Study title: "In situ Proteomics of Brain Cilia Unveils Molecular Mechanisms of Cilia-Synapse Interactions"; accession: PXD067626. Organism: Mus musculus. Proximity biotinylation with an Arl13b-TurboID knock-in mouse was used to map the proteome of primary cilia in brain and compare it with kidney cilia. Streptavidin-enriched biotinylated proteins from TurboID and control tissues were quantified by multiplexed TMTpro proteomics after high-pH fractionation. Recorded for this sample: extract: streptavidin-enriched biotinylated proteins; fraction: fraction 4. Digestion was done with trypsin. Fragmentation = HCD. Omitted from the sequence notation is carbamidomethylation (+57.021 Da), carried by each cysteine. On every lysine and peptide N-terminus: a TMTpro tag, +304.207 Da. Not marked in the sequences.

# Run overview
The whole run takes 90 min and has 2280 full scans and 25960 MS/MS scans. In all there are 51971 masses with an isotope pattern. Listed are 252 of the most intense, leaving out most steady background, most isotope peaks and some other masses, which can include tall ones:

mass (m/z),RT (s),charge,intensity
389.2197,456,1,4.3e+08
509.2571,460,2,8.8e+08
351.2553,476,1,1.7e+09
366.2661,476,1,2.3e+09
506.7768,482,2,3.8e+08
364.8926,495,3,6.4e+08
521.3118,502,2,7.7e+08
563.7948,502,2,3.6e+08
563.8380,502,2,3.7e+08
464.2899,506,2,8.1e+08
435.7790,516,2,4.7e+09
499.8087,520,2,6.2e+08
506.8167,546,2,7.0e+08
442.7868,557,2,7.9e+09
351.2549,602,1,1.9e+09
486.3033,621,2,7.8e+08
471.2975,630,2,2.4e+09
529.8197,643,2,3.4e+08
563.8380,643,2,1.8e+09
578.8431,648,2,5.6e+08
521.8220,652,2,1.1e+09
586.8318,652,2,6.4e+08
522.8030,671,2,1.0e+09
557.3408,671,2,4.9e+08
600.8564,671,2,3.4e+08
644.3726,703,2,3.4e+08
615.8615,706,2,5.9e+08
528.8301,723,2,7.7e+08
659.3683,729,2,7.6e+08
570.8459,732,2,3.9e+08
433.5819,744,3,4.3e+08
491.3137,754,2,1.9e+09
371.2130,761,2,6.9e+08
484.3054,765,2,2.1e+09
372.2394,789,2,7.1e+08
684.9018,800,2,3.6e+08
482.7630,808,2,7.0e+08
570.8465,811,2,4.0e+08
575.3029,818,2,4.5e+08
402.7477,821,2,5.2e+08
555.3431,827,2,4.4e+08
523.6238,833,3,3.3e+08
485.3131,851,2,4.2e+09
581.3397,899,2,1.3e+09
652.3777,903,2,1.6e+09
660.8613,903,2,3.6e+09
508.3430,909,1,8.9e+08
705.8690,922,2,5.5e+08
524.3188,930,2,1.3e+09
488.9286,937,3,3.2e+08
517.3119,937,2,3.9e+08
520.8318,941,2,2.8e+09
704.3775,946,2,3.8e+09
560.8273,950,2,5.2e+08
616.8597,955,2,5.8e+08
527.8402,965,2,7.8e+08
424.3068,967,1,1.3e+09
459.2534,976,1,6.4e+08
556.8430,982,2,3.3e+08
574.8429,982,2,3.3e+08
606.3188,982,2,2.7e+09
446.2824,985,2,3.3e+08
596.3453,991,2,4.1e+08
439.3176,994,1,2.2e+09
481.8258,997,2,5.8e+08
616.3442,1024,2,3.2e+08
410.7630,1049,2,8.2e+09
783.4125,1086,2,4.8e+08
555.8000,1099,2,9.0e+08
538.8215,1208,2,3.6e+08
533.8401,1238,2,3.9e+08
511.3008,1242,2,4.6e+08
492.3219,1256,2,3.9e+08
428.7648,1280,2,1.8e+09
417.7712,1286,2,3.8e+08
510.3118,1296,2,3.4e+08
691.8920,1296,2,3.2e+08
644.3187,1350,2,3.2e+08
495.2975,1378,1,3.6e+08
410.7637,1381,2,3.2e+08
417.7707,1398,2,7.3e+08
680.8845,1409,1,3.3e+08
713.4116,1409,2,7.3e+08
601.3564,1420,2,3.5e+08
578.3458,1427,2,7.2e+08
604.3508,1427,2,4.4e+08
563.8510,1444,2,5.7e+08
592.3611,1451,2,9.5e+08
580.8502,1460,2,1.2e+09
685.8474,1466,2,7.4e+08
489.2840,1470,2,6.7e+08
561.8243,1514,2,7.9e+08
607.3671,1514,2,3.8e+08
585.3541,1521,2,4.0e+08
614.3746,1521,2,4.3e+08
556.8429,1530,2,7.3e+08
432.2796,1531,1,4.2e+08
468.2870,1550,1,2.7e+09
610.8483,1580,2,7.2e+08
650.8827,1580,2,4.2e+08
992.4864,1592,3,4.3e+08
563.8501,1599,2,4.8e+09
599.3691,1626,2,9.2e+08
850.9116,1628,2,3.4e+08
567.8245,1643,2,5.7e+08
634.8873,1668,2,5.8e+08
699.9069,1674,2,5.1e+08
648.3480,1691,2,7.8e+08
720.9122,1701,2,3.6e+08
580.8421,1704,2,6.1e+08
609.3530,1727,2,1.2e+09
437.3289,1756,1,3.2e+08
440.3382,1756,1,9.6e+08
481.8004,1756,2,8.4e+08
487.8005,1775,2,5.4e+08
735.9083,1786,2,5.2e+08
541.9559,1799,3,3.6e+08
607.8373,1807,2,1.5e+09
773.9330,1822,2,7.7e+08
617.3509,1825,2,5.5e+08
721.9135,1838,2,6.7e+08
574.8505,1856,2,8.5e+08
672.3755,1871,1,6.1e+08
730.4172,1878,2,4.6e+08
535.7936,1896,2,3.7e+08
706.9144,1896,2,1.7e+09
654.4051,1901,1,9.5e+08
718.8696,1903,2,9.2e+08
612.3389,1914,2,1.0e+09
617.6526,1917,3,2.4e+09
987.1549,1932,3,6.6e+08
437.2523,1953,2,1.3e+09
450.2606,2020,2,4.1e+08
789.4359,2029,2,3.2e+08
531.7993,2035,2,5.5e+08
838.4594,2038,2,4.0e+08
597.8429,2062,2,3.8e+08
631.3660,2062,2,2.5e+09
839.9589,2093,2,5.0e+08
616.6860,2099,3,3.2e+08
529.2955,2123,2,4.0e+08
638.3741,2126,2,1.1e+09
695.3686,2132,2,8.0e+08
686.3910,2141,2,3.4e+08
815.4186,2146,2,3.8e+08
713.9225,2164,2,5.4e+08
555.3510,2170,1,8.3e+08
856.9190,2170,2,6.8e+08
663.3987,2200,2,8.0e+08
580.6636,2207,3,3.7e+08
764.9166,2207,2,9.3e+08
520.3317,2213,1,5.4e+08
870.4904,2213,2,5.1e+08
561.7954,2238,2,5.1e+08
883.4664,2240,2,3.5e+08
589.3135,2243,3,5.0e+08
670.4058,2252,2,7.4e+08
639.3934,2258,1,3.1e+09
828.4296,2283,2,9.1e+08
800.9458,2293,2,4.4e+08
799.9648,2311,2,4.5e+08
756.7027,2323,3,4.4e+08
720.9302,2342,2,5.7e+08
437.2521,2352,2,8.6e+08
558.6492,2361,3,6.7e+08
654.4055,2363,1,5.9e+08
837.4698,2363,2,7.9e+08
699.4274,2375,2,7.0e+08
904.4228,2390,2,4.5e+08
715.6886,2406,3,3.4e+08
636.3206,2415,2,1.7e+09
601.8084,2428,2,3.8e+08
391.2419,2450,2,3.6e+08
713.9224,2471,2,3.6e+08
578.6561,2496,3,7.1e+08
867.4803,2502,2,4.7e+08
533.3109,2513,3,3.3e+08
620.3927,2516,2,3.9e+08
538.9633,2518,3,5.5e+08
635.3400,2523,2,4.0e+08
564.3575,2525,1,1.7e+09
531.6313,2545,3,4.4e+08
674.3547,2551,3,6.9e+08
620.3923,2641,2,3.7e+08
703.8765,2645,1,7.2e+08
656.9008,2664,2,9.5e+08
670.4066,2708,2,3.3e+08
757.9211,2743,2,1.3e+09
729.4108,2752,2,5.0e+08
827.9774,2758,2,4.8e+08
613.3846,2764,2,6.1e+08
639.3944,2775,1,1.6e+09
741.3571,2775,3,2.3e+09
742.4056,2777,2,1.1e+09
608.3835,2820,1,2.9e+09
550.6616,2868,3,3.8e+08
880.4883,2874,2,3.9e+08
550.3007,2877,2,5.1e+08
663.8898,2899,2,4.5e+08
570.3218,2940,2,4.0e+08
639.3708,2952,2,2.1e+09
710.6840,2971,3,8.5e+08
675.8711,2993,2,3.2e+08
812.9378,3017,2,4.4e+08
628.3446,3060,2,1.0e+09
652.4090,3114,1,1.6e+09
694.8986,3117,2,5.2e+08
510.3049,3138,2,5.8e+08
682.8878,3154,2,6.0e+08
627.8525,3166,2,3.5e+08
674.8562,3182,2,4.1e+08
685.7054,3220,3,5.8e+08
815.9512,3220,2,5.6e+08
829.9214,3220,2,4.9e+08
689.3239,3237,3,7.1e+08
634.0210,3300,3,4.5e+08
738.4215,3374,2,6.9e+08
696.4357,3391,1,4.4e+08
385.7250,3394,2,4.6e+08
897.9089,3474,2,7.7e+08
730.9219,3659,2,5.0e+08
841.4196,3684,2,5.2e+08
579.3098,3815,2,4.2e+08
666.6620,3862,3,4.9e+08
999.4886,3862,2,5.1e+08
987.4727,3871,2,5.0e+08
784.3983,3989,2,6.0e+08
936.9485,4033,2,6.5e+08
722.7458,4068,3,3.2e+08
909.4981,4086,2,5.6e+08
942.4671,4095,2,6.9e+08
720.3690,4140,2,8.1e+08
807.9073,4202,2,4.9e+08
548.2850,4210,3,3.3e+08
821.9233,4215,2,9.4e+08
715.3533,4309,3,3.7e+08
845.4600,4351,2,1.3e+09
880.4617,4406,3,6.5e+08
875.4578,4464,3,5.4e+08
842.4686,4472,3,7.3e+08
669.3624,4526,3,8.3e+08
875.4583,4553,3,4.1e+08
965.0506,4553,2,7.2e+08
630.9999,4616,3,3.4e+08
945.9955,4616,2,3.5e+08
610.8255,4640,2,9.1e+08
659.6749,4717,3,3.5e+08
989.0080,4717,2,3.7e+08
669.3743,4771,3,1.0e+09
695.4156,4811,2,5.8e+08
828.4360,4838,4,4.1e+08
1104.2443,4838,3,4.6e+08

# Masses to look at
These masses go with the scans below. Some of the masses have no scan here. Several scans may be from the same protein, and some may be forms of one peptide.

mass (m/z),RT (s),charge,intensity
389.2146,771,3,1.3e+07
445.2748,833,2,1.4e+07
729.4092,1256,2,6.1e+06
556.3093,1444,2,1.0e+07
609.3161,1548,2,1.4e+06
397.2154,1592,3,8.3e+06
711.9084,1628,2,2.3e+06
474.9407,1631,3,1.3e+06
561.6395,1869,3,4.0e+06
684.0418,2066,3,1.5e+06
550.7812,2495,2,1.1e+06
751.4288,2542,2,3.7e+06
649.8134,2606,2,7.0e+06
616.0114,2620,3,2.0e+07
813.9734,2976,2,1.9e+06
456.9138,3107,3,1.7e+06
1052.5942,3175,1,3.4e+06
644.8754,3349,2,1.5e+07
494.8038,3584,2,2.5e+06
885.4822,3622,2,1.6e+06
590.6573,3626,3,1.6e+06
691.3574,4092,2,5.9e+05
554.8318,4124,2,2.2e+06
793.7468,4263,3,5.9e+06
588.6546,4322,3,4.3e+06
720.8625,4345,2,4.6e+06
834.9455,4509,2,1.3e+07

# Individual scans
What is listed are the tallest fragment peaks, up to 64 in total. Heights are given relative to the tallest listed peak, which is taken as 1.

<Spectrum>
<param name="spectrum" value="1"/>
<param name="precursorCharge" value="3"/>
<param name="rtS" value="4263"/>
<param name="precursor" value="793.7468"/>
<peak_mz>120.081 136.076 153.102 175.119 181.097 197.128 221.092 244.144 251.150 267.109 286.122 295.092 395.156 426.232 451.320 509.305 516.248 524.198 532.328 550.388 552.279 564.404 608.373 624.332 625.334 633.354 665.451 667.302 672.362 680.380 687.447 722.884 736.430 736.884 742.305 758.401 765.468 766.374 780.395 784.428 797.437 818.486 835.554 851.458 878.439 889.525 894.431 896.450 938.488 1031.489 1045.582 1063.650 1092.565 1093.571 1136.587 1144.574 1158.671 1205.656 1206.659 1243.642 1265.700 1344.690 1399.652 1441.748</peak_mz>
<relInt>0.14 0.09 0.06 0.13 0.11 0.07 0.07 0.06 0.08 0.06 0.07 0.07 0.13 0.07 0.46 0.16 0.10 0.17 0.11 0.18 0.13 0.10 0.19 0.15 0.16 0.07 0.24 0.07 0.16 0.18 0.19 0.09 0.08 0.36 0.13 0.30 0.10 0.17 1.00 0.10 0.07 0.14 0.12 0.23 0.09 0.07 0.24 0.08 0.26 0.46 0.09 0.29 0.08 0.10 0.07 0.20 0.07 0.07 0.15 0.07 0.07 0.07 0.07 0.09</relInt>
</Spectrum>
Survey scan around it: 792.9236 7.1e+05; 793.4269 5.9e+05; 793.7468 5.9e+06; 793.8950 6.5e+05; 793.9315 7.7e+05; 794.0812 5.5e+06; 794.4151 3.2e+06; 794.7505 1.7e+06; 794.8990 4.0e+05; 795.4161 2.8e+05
First choice: GFVQDSPTVIHQVDETFR [0.99]
Protein: Protein OSCP1 (Oscp1, Q8BHW2)
Marked peaks: {"y8": 1031.489, "b6": 938.488, "y7": 894.431, "b5": 851.458, "y9": 1144.574, "b3": 608.373, "y6": 766.374, "b2": 509.305, "immonium F": 120.081, "y1": 175.119, "y4": 552.279, "y8²⁺": 516.248, "y12": 1441.748, "b4": 736.430, "y11": 1344.690, "y10": 1243.642, "y5": 667.302, "b8": 1136.587}

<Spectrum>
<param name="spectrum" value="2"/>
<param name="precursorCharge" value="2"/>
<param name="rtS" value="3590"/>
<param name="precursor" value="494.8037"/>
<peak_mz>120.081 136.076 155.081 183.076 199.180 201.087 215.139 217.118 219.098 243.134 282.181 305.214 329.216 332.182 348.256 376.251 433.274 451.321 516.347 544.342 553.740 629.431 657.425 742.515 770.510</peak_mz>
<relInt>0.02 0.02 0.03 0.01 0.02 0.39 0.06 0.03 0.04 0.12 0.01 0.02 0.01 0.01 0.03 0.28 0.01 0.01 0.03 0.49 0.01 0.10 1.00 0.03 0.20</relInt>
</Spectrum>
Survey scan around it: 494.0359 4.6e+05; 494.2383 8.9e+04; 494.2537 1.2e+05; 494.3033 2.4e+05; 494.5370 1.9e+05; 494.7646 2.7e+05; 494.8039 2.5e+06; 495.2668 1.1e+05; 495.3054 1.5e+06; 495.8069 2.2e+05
First choice: APALLEA [0.95]
Protein: PiggyBac transposable element-derived protein 5 (Pgbd5, D3YZI9)
Marked peaks: {"b4": 657.425, "b3": 544.342, "y2-H2O": 201.087, "b1": 376.251, "b5": 770.510, "int(LE)": 243.134, "a4": 629.431, "int(LE-CO)": 215.139, "y2": 219.098, "a3": 516.347, "a5": 742.515, "a1": 348.256, "tag ion": 305.214, "y3": 332.182, "int(PAL)": 282.181}

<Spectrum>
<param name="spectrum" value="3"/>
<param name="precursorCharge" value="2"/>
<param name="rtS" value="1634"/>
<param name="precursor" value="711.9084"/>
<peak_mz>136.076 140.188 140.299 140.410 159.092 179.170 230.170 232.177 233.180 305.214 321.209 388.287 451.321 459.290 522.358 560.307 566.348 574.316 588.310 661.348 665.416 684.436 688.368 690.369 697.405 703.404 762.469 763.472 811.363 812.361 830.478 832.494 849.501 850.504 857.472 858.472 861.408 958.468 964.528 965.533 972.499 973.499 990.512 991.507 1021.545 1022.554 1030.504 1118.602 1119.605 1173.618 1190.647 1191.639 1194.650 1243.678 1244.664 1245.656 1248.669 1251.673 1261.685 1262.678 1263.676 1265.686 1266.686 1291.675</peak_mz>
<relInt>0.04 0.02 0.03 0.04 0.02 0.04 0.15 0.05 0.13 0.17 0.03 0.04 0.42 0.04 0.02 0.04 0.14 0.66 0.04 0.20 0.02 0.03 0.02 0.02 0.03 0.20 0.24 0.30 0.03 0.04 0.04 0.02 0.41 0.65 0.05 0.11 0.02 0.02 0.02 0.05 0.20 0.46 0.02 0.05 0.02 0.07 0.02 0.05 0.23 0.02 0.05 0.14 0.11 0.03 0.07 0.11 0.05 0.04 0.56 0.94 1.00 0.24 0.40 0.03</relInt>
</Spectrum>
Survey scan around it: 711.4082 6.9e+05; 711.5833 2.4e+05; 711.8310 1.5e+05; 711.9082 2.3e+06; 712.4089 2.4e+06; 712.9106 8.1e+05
First choice: PGDSPVDK [0.99]
Protein: UPF3 regulator of nonsense transcripts homolog B (yeast) (Upf3b, Q3ULL6)
Marked peaks: {"b3": 574.316, "y1": 451.321, "y5": 849.501, "y4": 762.469, "b7": 972.499, "b4": 661.348, "tag ion": 305.214, "y2": 566.348, "b6": 857.472, "b2": 459.290, "y7": 1021.545, "y3": 665.416, "y6": 964.528}

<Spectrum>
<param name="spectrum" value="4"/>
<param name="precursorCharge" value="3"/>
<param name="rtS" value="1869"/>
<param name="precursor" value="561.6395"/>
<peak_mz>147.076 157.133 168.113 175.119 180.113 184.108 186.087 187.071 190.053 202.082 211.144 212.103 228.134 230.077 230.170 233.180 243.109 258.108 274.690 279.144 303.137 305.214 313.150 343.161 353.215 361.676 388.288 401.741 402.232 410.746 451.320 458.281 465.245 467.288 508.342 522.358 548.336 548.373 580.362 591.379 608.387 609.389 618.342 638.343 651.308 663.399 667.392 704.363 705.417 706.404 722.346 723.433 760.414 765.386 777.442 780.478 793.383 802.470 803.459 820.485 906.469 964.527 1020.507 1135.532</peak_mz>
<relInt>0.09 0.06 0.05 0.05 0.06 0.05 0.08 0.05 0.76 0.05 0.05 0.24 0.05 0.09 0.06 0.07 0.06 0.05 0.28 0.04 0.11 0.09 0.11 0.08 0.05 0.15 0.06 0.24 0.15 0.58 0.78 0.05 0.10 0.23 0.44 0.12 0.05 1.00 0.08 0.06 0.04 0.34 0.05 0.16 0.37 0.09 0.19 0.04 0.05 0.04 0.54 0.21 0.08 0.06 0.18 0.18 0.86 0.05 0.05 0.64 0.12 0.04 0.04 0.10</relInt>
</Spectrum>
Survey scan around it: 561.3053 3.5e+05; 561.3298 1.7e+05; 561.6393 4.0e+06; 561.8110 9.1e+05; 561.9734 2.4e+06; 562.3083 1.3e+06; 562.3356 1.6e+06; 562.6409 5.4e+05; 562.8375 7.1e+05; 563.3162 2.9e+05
First choice: CGEAALNDPK [0.99]
Protein: Cullin-1 (Cul1, Q9WTX6)
Marked peaks: {"y2": 548.373, "b5": 793.383, "y1": 451.320, "b4": 722.346, "b3": 651.308, "y2²⁺": 274.690, "y4": 777.442, "b6": 906.469, "b1": 465.245, "b8": 1135.532, "y3": 663.399, "tag ion": 305.214, "y4-NH3": 760.414, "int(LND)": 343.161, "a5": 765.386, "int(GEA)": 258.108, "b7": 1020.507}

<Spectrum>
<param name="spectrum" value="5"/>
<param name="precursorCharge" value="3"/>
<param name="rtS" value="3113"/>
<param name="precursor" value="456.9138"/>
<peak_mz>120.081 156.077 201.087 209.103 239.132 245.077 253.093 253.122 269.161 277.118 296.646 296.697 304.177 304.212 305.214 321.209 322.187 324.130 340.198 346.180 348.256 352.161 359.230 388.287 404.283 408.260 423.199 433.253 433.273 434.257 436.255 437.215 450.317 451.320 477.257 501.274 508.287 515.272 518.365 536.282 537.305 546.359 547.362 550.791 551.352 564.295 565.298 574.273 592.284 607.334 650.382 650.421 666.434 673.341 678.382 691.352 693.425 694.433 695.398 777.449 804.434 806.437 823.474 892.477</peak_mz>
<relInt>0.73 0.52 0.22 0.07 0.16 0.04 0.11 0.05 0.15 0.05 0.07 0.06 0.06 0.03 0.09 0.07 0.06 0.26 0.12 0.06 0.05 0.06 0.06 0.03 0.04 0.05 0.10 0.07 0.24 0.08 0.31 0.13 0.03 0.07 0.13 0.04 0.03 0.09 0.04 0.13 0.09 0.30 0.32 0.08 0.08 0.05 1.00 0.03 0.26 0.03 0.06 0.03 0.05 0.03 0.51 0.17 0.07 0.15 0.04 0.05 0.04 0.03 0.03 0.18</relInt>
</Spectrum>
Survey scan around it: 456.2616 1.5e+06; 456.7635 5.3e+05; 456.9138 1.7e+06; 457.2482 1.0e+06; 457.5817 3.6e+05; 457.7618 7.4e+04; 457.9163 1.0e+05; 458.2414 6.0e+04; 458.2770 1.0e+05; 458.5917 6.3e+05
First choice: MEIVDHALH [0.99]
Protein: Catenin delta-1 (Ctnnd1, P30999)
Marked peaks: {"b2": 565.298, "y1": 156.077, "b3": 678.382, "b1": 436.255, "int(DHA)": 324.130, "y5": 592.284, "b5": 892.477, "y6": 691.352, "y4²⁺": 239.132, "y2": 269.161, "y4": 477.257, "int(DHAL)": 437.215, "y3": 340.198, "int(DH)": 253.093, "int(VDHA)": 423.199, "b6²⁺": 515.272, "a2": 537.305, "tag ion": 305.214, "b7²⁺": 550.791, "y5²⁺": 296.646, "int(HA)": 209.103, "y3-H2O": 322.187, "y6²⁺": 346.180, "a3": 650.382, "int(VDH)": 352.161, "a1": 408.260, "b4": 777.449, "y7": 804.434, "y6-H2O": 673.341, "b8²⁺": 607.334, "y5-H2O": 574.273}

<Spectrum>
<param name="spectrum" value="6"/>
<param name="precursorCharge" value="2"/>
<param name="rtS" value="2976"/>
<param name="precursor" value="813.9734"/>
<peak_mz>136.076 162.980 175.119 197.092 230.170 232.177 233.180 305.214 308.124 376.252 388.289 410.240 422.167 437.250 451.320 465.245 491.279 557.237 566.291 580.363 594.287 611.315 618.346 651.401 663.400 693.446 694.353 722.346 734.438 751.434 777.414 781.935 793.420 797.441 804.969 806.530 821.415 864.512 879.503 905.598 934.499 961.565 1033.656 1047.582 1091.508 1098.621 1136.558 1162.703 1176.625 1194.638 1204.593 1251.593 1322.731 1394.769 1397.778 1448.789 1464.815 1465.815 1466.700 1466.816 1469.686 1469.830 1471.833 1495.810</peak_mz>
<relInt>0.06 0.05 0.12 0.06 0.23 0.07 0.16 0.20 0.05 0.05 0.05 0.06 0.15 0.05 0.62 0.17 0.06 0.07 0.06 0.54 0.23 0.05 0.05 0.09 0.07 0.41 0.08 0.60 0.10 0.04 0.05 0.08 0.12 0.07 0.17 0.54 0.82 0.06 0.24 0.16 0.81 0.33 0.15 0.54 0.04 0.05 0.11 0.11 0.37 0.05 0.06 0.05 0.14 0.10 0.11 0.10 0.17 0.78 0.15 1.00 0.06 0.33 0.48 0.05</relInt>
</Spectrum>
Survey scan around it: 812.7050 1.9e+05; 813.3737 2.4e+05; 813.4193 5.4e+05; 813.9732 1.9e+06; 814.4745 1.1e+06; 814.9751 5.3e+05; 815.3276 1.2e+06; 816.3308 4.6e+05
First choice: CEQVLIEK [0.99]
Protein: Cullin-1 (Cul1, Q9WTX6)
Marked peaks: {"b4": 821.415, "b5": 934.499, "y1": 451.320, "b3": 722.346, "y4": 806.530, "y2": 580.363, "b6": 1047.582, "y3": 693.446, "b7": 1176.625, "b2": 594.287, "tag ion": 305.214, "precursor-H2O²⁺": 804.969, "b1": 465.245, "y5": 905.598, "y6": 1033.656, "a4": 793.420, "y7": 1162.703, "a3": 694.353, "a2": 566.291, "a1": 437.250}

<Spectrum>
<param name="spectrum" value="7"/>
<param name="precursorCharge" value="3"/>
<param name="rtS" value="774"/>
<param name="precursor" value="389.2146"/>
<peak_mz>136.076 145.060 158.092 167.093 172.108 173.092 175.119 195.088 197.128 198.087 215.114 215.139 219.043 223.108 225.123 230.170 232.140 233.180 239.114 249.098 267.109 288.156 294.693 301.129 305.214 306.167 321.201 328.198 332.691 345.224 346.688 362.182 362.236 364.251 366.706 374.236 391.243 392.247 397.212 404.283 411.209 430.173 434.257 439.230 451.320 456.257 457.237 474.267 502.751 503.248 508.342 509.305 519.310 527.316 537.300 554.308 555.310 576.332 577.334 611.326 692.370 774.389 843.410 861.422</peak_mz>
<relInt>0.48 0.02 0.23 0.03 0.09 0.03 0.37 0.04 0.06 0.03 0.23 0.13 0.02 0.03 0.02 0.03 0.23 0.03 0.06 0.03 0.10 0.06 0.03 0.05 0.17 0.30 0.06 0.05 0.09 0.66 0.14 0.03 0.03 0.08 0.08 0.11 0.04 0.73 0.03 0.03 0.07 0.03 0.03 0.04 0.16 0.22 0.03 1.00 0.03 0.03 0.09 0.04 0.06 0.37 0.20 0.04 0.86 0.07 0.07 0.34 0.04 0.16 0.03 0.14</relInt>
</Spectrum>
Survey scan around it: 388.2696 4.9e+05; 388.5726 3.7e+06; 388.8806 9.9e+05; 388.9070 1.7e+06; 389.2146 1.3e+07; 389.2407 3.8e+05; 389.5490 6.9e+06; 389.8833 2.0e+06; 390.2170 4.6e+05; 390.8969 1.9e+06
First choice: SYHEIGR [0.99]
Protein: Anion exchange protein (Slc4a4, E9Q8N8)
Marked peaks: {"y4": 474.267, "b2": 555.310, "b1": 392.247, "y3": 345.224, "immonium Y": 136.076, "y1": 175.119, "a2": 527.316, "y5": 611.326, "y5²⁺": 306.167, "y2-NH3": 215.114, "y2": 232.140, "y1-NH3": 158.092, "y4-H2O": 456.257, "b2-H2O": 537.300, "tag ion": 305.214, "y6": 774.389, "b3²⁺": 346.688, "int(HE)": 267.109, "a1": 364.251, "b4²⁺": 411.209, "int(HE-CO)": 239.114, "y3-NH3": 328.198, "int(YH)": 301.129, "b3": 692.370, "int(HE-H2O)": 249.098, "y4-NH3": 457.237, "int(YHE)": 430.173}

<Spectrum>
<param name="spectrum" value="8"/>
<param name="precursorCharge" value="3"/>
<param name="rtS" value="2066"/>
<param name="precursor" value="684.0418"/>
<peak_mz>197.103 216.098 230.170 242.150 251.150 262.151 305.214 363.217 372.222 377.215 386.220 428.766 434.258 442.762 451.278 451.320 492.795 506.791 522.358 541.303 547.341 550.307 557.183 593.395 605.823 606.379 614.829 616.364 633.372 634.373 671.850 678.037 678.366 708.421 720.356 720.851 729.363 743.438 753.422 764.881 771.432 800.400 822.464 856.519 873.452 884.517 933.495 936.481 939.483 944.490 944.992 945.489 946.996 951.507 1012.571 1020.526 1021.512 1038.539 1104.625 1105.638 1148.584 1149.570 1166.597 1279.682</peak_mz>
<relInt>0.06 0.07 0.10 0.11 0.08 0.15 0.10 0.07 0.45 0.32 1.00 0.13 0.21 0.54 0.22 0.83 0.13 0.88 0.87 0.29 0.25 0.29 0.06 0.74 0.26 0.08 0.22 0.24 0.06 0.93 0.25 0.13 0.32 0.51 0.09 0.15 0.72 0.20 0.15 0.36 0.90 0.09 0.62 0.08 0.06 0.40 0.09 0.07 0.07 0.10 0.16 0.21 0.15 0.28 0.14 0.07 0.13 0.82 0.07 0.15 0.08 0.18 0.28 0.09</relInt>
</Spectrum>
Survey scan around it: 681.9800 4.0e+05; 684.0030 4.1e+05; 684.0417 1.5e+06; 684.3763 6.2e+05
First choice: ELSHLQSENDAAK [0.99]
Protein: Kinesin heavy chain isoform 5A (Kif5a, P33175)
Marked peaks: {"b4²⁺": 386.220, "b3": 634.373, "b4": 771.432, "b6²⁺": 506.791, "y2": 522.358, "y1": 451.320, "y7": 1038.539, "y3": 593.395, "b10²⁺": 729.363, "y5": 822.464, "b5²⁺": 442.762, "y4": 708.421, "b5": 884.517, "b11²⁺": 764.881, "b4-H2O²⁺": 377.215, "precursor-NH3³⁺": 678.366, "b7²⁺": 550.307, "b7-H2O²⁺": 541.303, "y8": 1166.597, "y6": 951.507, "b8-H2O²⁺": 605.823, "b2": 547.341, "b9²⁺": 671.850, "b3-H2O": 616.364, "b8²⁺": 614.829, "b1": 434.258, "a4": 743.438, "y8-NH3": 1149.570, "b10-NH3²⁺": 720.851, "b4-H2O": 753.422, "b6": 1012.571, "precursor-H2O³⁺": 678.037, "y7-NH3": 1021.512, "int(LQ)": 242.150, "tag ion": 305.214, "y6-H2O": 933.495, "y9": 1279.682, "b10-H2O²⁺": 720.356, "b12²⁺": 800.400, "y8-H2O": 1148.584, "int(HL)": 251.150, "a3": 606.379, "a5": 856.519, "y7-H2O": 1020.526, "int(QS)": 216.098}

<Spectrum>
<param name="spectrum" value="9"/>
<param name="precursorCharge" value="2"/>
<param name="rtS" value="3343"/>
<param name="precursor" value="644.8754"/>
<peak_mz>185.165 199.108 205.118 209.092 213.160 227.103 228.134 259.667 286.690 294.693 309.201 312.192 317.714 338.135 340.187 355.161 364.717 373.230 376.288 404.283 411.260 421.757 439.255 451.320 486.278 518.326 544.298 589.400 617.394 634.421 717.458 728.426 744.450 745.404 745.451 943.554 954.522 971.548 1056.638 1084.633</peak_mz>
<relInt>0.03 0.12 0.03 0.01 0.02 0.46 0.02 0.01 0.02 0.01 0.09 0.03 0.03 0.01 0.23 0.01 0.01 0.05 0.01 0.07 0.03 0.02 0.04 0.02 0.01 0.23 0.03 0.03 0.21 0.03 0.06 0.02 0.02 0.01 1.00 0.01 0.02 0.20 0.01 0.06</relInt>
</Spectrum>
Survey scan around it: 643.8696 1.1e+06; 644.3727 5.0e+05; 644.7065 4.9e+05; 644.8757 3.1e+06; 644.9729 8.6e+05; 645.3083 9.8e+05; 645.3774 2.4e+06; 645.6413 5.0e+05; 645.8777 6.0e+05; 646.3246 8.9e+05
First choice: VNVQPELVS [0.99]
Protein: Geranylgeranyl transferase type-2 subunit beta (Rabggtb, P53612)
Marked peaks: {"b4": 745.451, "int(PE)": 227.103, "int(PEL)": 340.187, "b2": 518.326, "b3": 617.394, "b6": 971.548, "int(PE-CO)": 199.108, "b1": 404.283, "b7": 1084.633, "a4": 717.458, "int(PELV)": 439.255, "y5": 544.298, "a3": 589.400, "int(LV-CO)": 185.165, "y2": 205.118, "int(LV)": 213.160, "b6-NH3": 954.522, "int(VQ)": 228.134, "b4-NH3": 728.426, "a6": 943.554, "a1": 376.288, "a7": 1056.638, "int(PE-H2O)": 209.092, "int(QPE)": 355.161}

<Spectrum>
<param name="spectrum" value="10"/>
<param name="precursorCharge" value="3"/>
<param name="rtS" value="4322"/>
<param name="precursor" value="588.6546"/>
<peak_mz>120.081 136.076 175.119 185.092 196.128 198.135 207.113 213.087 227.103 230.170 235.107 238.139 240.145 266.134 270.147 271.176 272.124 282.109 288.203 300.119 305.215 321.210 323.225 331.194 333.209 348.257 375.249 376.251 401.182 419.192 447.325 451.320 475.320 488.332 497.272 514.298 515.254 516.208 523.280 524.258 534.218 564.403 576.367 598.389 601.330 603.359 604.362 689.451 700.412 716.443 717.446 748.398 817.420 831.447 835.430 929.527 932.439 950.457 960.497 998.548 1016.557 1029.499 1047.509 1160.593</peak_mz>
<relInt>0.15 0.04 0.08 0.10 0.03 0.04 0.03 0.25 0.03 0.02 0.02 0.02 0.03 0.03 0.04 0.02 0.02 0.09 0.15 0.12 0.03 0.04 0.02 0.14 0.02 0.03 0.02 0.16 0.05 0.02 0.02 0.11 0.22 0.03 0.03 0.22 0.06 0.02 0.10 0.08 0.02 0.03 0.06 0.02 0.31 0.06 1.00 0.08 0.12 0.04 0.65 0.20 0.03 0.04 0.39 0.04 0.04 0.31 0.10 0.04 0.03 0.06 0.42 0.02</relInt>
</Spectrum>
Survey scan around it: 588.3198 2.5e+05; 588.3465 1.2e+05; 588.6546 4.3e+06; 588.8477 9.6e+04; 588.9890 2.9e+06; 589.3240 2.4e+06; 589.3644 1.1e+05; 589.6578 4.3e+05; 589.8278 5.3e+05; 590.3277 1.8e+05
First choice: AVELPDSFSPELR [0.99]
Protein: Beta-adrenergic receptor kinase 1 (Grk2, Q99MK8)
Marked peaks: {"b3": 604.362, "b4": 717.446, "y9": 1047.509, "y7": 835.430, "y8": 950.457, "y5": 601.330, "int(PD)": 213.087, "y4": 514.298, "b2": 475.320, "y6": 748.398, "b1": 376.251, "immonium F": 120.081, "y2": 288.203, "int(PDS)": 300.119, "int(SP)": 185.092, "int(PDS-H2O)": 282.109, "a4": 689.451, "y9²⁺": 524.258, "y1": 175.119, "a3": 576.367, "y9-H2O": 1029.499, "y9-H2O²⁺": 515.254, "y8-H2O": 932.439, "b7-H2O": 998.548, "b6": 929.527, "int(SF-CO)": 207.113, "y4-NH3": 497.272, "y7-H2O": 817.420, "a1": 348.257, "int(PE)": 227.103, "tag ion": 305.215, "b7": 1016.557, "int(SFSP)": 419.192, "y2-NH3": 271.176, "a2": 447.325, "int(SF)": 235.107, "int(PDSFS)": 534.218, "y10": 1160.593}

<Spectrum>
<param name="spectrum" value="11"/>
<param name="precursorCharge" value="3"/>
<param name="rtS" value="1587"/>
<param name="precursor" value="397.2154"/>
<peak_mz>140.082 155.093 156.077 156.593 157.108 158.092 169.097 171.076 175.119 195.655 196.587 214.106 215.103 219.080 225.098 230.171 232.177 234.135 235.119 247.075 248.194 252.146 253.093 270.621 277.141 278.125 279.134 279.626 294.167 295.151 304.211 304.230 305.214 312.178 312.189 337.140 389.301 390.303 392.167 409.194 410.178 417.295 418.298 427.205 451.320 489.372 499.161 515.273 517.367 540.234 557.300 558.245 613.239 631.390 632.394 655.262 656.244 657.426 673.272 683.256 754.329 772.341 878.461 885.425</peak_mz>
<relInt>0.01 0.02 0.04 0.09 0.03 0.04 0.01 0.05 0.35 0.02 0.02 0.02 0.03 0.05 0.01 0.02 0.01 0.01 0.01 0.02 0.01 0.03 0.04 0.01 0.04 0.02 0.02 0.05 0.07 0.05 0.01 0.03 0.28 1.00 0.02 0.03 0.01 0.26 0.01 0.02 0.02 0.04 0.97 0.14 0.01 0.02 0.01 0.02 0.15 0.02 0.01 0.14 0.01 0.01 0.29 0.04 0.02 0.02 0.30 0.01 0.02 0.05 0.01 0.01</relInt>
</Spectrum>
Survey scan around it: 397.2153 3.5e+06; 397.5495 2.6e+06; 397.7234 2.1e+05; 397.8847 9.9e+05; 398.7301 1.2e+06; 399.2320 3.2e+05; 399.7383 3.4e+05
First choice: LVDMDHR [0.99]
Protein: Ceramide-1-phosphate transfer protein (Cptp, Q8BS40)
Marked peaks: {"y2": 312.178, "b1": 418.298, "y1": 175.119, "y5": 673.272, "b3": 632.394, "tag ion": 305.214, "a1": 390.303, "b2": 517.367, "y3": 427.205, "y4": 558.245, "y2²⁺": 156.593, "y2-H2O": 294.167, "y6": 772.341, "y2-NH3": 295.151, "int(DM-CO)": 219.080, "y4²⁺": 279.626, "y5-H2O": 655.262, "y1-NH3": 158.092, "int(DH)": 253.093, "int(VD)": 215.103, "y1-H2O": 157.108, "y5²⁺": 337.140, "y5-NH3": 656.244, "a2": 489.372, "y3²⁺": 214.106, "y4-H2O": 540.234, "y3-NH3": 410.178, "y6-H2O": 754.329, "y3-H2O": 409.194, "int(DM)": 247.075, "y4-H2O²⁺": 270.621, "b5": 878.461, "int(DMDH)": 499.161, "int(DH-CO)": 225.098}

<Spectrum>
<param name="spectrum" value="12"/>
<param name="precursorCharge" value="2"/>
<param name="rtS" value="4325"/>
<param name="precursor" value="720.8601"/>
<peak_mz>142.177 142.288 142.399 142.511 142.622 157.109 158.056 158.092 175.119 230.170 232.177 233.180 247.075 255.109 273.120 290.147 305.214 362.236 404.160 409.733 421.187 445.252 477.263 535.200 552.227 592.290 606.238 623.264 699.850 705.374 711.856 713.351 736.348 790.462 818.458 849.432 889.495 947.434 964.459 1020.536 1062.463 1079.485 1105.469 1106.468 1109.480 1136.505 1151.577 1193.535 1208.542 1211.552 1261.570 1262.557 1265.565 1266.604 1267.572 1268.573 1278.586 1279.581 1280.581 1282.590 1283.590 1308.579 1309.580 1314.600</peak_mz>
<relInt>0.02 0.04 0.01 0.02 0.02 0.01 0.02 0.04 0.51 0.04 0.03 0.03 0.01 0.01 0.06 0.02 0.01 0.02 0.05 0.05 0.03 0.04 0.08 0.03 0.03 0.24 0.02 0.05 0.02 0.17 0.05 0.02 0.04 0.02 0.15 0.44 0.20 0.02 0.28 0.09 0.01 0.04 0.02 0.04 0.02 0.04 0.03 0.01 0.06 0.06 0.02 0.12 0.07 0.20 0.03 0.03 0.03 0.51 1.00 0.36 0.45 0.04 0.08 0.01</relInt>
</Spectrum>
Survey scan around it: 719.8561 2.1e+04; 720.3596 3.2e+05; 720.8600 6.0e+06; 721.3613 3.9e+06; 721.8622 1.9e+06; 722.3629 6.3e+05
First choice: GDDLLAMMDR [0.99]
Protein: Protein OSCP1 (Oscp1, Q8BHW2)
Marked peaks: {"y1": 175.119, "y7": 849.432, "y8": 964.459, "b3": 592.290, "b9": 1266.604, "b6": 889.495, "b4": 705.374, "b5": 818.458, "b7": 1020.536, "b2": 477.263, "y2-NH3": 273.120, "y3-NH3": 404.160, "y5": 623.264, "precursor-H2O²⁺": 711.856, "y6": 736.348, "y1-NH3": 158.092, "y9": 1079.485, "y4": 552.227, "y3": 421.187, "b8": 1151.577, "y4-NH3": 535.200, "y2": 290.147, "a5": 790.462, "b1": 362.236, "y5-NH3": 606.238, "y8-NH3": 947.434, "tag ion": 305.214, "int(MD)": 247.075, "y1-H2O": 157.109, "y9-NH3": 1062.463}

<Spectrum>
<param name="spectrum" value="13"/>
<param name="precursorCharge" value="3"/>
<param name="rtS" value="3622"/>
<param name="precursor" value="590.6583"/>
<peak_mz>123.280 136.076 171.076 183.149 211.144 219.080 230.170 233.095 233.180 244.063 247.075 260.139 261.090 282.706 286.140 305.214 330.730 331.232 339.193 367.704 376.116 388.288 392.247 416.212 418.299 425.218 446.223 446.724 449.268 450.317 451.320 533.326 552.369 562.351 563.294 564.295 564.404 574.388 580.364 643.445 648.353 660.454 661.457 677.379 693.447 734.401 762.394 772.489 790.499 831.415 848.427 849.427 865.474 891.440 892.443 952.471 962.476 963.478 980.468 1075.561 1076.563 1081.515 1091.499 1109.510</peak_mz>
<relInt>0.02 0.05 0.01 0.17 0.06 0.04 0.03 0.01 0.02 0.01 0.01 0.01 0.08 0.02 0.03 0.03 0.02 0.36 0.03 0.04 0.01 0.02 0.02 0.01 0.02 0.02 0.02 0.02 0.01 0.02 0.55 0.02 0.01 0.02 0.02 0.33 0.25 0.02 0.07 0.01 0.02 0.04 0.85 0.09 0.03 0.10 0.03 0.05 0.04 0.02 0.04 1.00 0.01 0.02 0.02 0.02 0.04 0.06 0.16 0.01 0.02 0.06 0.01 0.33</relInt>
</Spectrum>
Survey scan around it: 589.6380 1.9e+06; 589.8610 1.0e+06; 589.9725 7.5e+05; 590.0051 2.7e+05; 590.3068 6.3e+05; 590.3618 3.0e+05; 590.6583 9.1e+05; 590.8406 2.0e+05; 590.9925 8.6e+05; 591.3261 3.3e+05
First choice: SGDLGDMEPLK [0.99]
Protein: Catenin delta-1 (Ctnnd1, P30999)
Marked peaks: {"b6": 849.427, "y3": 661.457, "y1": 451.320, "y3²⁺": 331.232, "b8": 1109.510, "b3": 564.295, "y2": 564.404, "int(PL-CO)": 183.149, "b7": 980.468, "b5": 734.401, "b4": 677.379, "int(ME)": 261.090, "int(PL)": 211.144, "a8": 1081.515, "y4-H2O": 772.489, "y4": 790.499, "int(DM-CO)": 219.080, "int(GDL)": 286.140, "tag ion": 305.214, "b1": 392.247, "y7-NH3": 1076.563, "a7": 952.471, "y2²⁺": 282.706, "b6-H2O": 831.415, "int(DM)": 247.075, "b2": 449.268, "b8-H2O": 1091.499, "y3-H2O": 643.445, "int(DME)": 376.116, "int(ME-CO)": 233.095}

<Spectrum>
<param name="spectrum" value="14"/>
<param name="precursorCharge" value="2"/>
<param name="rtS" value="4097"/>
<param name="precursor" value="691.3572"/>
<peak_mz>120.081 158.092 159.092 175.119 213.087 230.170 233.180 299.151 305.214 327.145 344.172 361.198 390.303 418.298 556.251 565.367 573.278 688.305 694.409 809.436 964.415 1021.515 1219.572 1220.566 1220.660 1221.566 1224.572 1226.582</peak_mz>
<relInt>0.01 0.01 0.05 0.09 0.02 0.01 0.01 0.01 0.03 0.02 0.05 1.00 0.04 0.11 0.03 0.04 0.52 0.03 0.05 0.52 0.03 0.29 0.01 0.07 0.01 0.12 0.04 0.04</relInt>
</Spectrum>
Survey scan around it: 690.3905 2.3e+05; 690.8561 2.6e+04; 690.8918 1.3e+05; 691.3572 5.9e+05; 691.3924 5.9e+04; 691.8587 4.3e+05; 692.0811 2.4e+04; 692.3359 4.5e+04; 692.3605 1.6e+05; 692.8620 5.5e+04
First choice: IFEDPDWR [0.99]
Protein: Protein HID1 (Hid1, Q8R1F6)
Marked peaks: {"y2": 361.198, "b4": 809.436, "y4": 573.278, "b6": 1021.515, "b1": 418.298, "y1": 175.119, "b3": 694.409, "y2-NH3": 344.172, "immonium W": 159.092, "b2": 565.367, "a1": 390.303, "y7": 964.415, "tag ion": 305.214, "y4-NH3": 556.251, "y5": 688.305, "int(DP)": 213.087, "y1-NH3": 158.092, "immonium F": 120.081}

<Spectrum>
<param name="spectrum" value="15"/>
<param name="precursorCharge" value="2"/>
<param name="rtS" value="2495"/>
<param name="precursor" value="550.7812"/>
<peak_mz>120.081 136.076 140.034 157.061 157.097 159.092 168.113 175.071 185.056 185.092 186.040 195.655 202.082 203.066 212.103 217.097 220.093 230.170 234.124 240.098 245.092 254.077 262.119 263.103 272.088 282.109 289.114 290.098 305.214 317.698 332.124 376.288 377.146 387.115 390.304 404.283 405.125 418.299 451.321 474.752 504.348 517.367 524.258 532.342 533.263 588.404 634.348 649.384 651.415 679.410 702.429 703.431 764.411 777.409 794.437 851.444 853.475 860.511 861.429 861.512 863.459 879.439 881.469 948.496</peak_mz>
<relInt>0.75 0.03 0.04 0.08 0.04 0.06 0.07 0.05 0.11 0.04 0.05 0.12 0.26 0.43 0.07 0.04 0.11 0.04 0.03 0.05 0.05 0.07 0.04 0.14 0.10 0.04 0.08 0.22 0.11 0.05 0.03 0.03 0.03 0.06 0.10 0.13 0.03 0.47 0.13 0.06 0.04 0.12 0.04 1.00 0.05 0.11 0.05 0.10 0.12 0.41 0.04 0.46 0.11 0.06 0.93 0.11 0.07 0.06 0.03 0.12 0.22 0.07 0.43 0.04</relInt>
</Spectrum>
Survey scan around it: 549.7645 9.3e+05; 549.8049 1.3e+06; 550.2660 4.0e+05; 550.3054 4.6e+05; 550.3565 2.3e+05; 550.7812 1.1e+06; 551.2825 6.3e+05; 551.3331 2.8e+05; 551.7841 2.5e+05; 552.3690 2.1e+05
First choice: INFDSNS [0.95]
Protein: Succinate--CoA ligase [ADP-forming] subunit beta, mitochondrial (Sucla2, Q9Z2I9)
Marked peaks: {"b2": 532.342, "b4": 794.437, "immonium F": 120.081, "b1": 418.299, "b5": 881.469, "y2-NH3": 203.066, "b3": 679.410, "y2-H2O": 202.082, "b5-H2O": 863.459, "y3-NH3": 290.098, "int(FD)": 263.103, "a3": 651.415, "tag ion": 305.214, "y2": 220.093, "a1": 390.304, "y3-H2O": 289.114, "a5": 853.475, "b4-NH3": 777.409, "int(NF)": 262.119, "a2": 504.348, "int(NFD)": 377.146, "y4-NH3": 405.125, "int(NF-CO)": 234.124}

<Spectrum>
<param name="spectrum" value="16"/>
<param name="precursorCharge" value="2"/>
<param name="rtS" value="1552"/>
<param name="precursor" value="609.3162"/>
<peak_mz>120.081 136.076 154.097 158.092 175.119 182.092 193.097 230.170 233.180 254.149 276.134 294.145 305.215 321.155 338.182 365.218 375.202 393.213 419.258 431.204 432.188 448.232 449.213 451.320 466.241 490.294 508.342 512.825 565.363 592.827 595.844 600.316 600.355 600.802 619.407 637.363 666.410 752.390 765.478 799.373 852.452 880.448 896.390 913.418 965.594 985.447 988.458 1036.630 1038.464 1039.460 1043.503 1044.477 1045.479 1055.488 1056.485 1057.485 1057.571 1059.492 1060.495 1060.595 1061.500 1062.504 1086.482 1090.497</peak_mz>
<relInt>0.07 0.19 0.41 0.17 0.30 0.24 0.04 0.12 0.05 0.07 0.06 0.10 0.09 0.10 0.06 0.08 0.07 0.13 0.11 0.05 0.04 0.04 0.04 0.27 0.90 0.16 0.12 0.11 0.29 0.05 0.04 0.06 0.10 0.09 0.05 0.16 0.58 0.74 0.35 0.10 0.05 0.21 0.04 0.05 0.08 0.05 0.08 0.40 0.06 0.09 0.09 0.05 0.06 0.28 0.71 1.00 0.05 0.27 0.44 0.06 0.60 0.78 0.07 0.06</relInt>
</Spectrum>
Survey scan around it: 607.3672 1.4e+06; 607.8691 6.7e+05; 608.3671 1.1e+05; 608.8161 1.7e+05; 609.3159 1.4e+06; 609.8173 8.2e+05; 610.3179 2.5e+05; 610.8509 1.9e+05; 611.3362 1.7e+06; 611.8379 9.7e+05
First choice: NAFDQYR [0.99]
Protein: F-actin-capping protein subunit beta (Capzb, P47757)
Marked peaks: {"y3": 466.241, "b4": 752.390, "y1": 175.119, "b5": 880.448, "immonium Y": 136.076, "y1-NH3": 158.092, "b2": 490.294, "b3": 637.363, "b1": 419.258, "y6": 799.373, "y2-NH3": 321.155, "b6": 1043.503, "precursor-NH3²⁺": 600.802, "tag ion": 305.215, "immonium F": 120.081, "y2": 338.182, "a5": 852.452, "y3-NH3": 449.213, "y3-H2O": 448.232}

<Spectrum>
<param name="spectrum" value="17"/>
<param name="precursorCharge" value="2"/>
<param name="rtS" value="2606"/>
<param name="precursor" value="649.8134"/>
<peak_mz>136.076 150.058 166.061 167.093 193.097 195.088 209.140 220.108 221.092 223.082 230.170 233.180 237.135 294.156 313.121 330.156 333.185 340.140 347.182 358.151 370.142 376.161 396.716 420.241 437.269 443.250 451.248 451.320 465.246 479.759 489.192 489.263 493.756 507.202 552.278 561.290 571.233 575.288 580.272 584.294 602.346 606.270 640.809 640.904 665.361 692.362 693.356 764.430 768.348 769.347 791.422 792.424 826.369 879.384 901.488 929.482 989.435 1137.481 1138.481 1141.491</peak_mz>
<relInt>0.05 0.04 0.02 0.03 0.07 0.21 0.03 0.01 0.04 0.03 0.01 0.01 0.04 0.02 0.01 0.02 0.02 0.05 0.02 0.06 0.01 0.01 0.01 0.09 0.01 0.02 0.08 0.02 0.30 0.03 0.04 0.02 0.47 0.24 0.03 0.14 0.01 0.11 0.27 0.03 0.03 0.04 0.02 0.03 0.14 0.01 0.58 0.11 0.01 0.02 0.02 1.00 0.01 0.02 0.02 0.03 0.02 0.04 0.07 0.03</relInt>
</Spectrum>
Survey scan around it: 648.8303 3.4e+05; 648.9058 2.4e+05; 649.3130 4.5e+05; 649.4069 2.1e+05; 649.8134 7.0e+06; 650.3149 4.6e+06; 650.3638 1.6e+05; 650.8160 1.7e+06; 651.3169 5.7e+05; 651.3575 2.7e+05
First choice: DCIVHGYM [0.99]
Protein: Beta-adrenergic receptor kinase 1 (Grk2, Q99MK8)
Marked peaks: {"b4": 792.424, "b3": 693.356, "b6²⁺": 493.756, "b5²⁺": 465.246, "b2": 580.272, "y4": 507.202, "int(HG)": 195.088, "a3": 665.361, "b7²⁺": 575.288, "a4": 764.430, "b1": 420.241, "int(GY-CO)": 193.097, "int(HGY)": 358.151, "immonium Y": 136.076, "int(VH)": 237.135, "y4-H2O": 489.192, "int(GY)": 221.092, "y1": 150.058, "y5": 606.270, "a2": 552.278, "b5": 929.482, "int(HG-CO)": 167.093, "int(VH-CO)": 209.140, "int(VHG)": 294.156, "precursor-H2O²⁺": 640.809, "y7": 879.384, "a5": 901.488, "y2": 313.121, "y3": 370.142}

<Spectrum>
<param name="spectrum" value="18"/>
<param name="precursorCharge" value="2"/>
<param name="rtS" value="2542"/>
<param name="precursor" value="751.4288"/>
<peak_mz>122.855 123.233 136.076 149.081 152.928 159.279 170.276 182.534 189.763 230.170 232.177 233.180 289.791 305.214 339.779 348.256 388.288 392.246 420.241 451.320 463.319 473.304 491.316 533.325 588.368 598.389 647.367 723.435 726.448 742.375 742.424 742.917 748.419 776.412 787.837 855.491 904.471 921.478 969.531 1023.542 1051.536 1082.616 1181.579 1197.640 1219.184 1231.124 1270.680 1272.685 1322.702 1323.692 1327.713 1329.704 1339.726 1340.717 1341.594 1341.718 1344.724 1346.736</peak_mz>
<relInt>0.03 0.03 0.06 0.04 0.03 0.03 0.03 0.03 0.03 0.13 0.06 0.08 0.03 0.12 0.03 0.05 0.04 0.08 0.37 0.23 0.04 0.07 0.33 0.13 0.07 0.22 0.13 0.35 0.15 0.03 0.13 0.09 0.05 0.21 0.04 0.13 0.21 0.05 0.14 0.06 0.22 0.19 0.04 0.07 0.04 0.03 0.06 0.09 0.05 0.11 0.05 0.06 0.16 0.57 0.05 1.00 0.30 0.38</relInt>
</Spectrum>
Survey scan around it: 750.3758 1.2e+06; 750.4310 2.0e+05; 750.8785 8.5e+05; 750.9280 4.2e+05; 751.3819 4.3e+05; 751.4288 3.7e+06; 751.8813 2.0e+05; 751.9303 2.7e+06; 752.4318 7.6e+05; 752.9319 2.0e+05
First choice: DLNEQFK [0.99]
Protein: Cullin-1 (Cul1, Q9WTX6)
Marked peaks: {"b1": 420.241, "y1": 451.320, "y2": 598.389, "b6": 1051.536, "b5": 904.471, "b4": 776.412, "y6": 1082.616, "y3": 726.448, "y5": 969.531, "b2": 533.325, "b3": 647.367, "y4": 855.491, "precursor-H2O²⁺": 742.424, "tag ion": 305.214, "precursor-NH3²⁺": 742.917, "a1": 392.246, "a6": 1023.542, "a4": 748.419}

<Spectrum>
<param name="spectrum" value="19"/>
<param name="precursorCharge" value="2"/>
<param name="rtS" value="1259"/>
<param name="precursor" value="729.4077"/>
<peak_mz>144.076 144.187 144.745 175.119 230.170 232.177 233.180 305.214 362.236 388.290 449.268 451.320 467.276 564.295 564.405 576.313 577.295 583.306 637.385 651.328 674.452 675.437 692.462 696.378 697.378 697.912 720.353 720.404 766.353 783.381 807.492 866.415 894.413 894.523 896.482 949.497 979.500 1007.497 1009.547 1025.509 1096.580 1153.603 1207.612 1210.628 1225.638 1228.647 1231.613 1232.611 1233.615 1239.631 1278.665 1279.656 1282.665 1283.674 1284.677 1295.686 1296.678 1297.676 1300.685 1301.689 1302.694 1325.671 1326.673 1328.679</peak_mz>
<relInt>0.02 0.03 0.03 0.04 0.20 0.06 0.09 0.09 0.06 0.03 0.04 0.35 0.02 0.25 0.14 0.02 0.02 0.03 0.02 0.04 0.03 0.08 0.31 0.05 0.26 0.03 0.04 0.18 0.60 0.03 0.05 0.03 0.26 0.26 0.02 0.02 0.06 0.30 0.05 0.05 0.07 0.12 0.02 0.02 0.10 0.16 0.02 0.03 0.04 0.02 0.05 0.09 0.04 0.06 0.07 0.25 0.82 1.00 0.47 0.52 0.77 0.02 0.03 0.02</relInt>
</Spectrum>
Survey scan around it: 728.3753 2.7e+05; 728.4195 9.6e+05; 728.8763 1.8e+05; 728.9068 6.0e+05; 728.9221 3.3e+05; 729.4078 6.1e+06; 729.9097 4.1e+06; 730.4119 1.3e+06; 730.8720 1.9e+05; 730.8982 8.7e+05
First choice: GSDSDQLK [0.99]
Protein: Electron transfer flavoprotein-ubiquinone oxidoreductase, mitochondrial (Etfdh, Q921G7)
Marked peaks: {"b5": 766.353, "y1": 451.320, "y3": 692.462, "b7": 1007.497, "b6": 894.413, "y5": 894.523, "b3": 564.295, "precursor-H2O²⁺": 720.404, "y2": 564.405, "tag ion": 305.214, "y3-NH3": 675.437, "y7": 1096.580, "a7": 979.500, "b1": 362.236, "y4": 807.492, "y6": 1009.547, "b4": 651.328, "b2": 449.268, "a6": 866.415, "y3-H2O": 674.452}

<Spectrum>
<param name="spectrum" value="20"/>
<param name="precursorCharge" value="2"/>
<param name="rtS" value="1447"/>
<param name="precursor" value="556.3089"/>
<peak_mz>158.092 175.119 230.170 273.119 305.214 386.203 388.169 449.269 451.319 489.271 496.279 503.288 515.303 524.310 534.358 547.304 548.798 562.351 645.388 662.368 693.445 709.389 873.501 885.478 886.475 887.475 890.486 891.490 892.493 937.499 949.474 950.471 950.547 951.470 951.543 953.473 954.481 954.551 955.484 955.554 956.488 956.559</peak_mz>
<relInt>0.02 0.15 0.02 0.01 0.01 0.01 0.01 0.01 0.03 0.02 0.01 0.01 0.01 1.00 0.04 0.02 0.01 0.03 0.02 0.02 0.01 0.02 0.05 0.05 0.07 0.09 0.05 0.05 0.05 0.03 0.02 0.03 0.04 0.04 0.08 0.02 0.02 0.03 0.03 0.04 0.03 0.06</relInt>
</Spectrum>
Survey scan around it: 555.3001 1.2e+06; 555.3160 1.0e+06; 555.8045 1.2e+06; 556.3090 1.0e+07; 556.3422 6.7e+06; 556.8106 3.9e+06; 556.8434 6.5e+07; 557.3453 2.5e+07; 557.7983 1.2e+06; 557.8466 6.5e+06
First choice: GSIM(+15.99)LDR [0.90]
Protein: Anion exchange protein (Slc4a4, E9Q8N8)
Marked peaks: {"precursor-CH4SO²⁺": 524.310, "y1": 175.119, "b6-CH4SO": 873.501, "a3": 534.358, "b6": 937.499, "b3": 562.351, "precursor-H2O²⁺": 547.304, "b4": 709.389, "y1-NH3": 158.092, "b4-CH4SO": 645.388, "y2-NH3": 273.119, "y3-NH3": 386.203, "tag ion": 305.214, "b2": 449.269}

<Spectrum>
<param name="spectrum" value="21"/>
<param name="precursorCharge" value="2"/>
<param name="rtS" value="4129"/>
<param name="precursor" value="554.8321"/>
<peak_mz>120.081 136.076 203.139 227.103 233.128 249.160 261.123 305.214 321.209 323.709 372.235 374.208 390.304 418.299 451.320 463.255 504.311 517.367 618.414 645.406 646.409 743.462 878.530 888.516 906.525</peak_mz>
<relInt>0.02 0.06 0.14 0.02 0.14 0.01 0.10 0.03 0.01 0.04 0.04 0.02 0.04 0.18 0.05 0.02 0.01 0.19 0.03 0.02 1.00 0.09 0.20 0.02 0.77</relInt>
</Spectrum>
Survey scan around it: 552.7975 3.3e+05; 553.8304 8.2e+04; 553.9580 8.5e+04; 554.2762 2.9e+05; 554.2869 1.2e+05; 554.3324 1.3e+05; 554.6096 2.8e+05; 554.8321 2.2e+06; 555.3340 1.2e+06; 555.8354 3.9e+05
First choice: IVEPYIA [0.98]
Protein: Large ribosomal subunit protein uL30 (Rpl7, P14148)
Marked peaks: {"b3": 646.409, "b5": 906.525, "a5": 878.530, "b2": 517.367, "b1": 418.299, "int(PY-CO)": 233.128, "y2": 203.139, "int(PY)": 261.123, "b4": 743.462, "immonium Y": 136.076, "a1": 390.304, "a3": 618.414, "tag ion": 305.214, "y4": 463.255, "int(PYI)": 374.208, "b5-H2O": 888.516, "int(EP)": 227.103}

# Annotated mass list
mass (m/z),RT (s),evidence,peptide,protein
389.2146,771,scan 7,SYHEIGR,Slc4a4
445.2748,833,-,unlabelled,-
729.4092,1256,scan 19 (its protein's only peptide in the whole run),GSDSDQLK,Etfdh (rests on one peptide)
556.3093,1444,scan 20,GSIM(+15.99)LDR,Slc4a4
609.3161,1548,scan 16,NAFDQYR,Capzb
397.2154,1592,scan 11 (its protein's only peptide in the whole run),LVDMDHR,Cptp (rests on one peptide)
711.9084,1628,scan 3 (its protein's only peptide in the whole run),PGDSPVDK,Upf3b (rests on one peptide)
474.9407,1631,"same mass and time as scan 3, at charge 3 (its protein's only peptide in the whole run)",PGDSPVDK,Upf3b (rests on one peptide)
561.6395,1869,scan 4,CGEAALNDPK,Cul1
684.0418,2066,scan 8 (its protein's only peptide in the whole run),ELSHLQSENDAAK,Kif5a (rests on one peptide)
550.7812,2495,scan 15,INFDSNS,Sucla2
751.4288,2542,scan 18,DLNEQFK,Cul1
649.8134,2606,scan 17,DCIVHGYM,Grk2
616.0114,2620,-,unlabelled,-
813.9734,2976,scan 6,CEQVLIEK,Cul1
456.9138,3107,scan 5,MEIVDHALH,Ctnnd1
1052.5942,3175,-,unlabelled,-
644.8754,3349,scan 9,VNVQPELVS,Rabggtb
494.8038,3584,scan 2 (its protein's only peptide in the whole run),APALLEA,Pgbd5 (rests on one peptide)
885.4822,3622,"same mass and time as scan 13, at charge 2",SGDLGDMEPLK,Ctnnd1
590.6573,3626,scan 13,SGDLGDMEPLK,Ctnnd1
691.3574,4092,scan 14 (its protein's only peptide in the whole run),IFEDPDWR,Hid1 (rests on one peptide)
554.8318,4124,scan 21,IVEPYIA,Rpl7
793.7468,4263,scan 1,GFVQDSPTVIHQVDETFR,Oscp1
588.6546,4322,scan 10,AVELPDSFSPELR,Grk2
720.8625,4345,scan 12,GDDLLAMMDR,Oscp1
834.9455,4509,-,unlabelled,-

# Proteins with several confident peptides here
- Scans 1 and 12: 2 peptides of Protein OSCP1 (Oscp1, Q8BHW2). These scans cover residues 124-141 and 369-378 of its 379 residues.
- Scans 4, 6 and 18: 3 peptides of Cullin-1 (Cul1, Q9WTX6). These scans cover residues 291-298, 355-364 and 516-522 of its 776 residues.
- Scans 5 and 13: 2 peptides of Catenin delta-1 (Ctnnd1, P30999). These scans cover residues 487-495 and 920-930 of its 938 residues.
- Scans 7 and 20: 2 peptides of Anion exchange protein (Slc4a4, E9Q8N8). These scans cover residues 168-174 and 336-342 of its 1094 residues.
- Scans 10 and 17: 2 peptides of Beta-adrenergic receptor kinase 1 (Grk2, Q99MK8). These scans cover residues 410-422 and 558-565 of its 689 residues.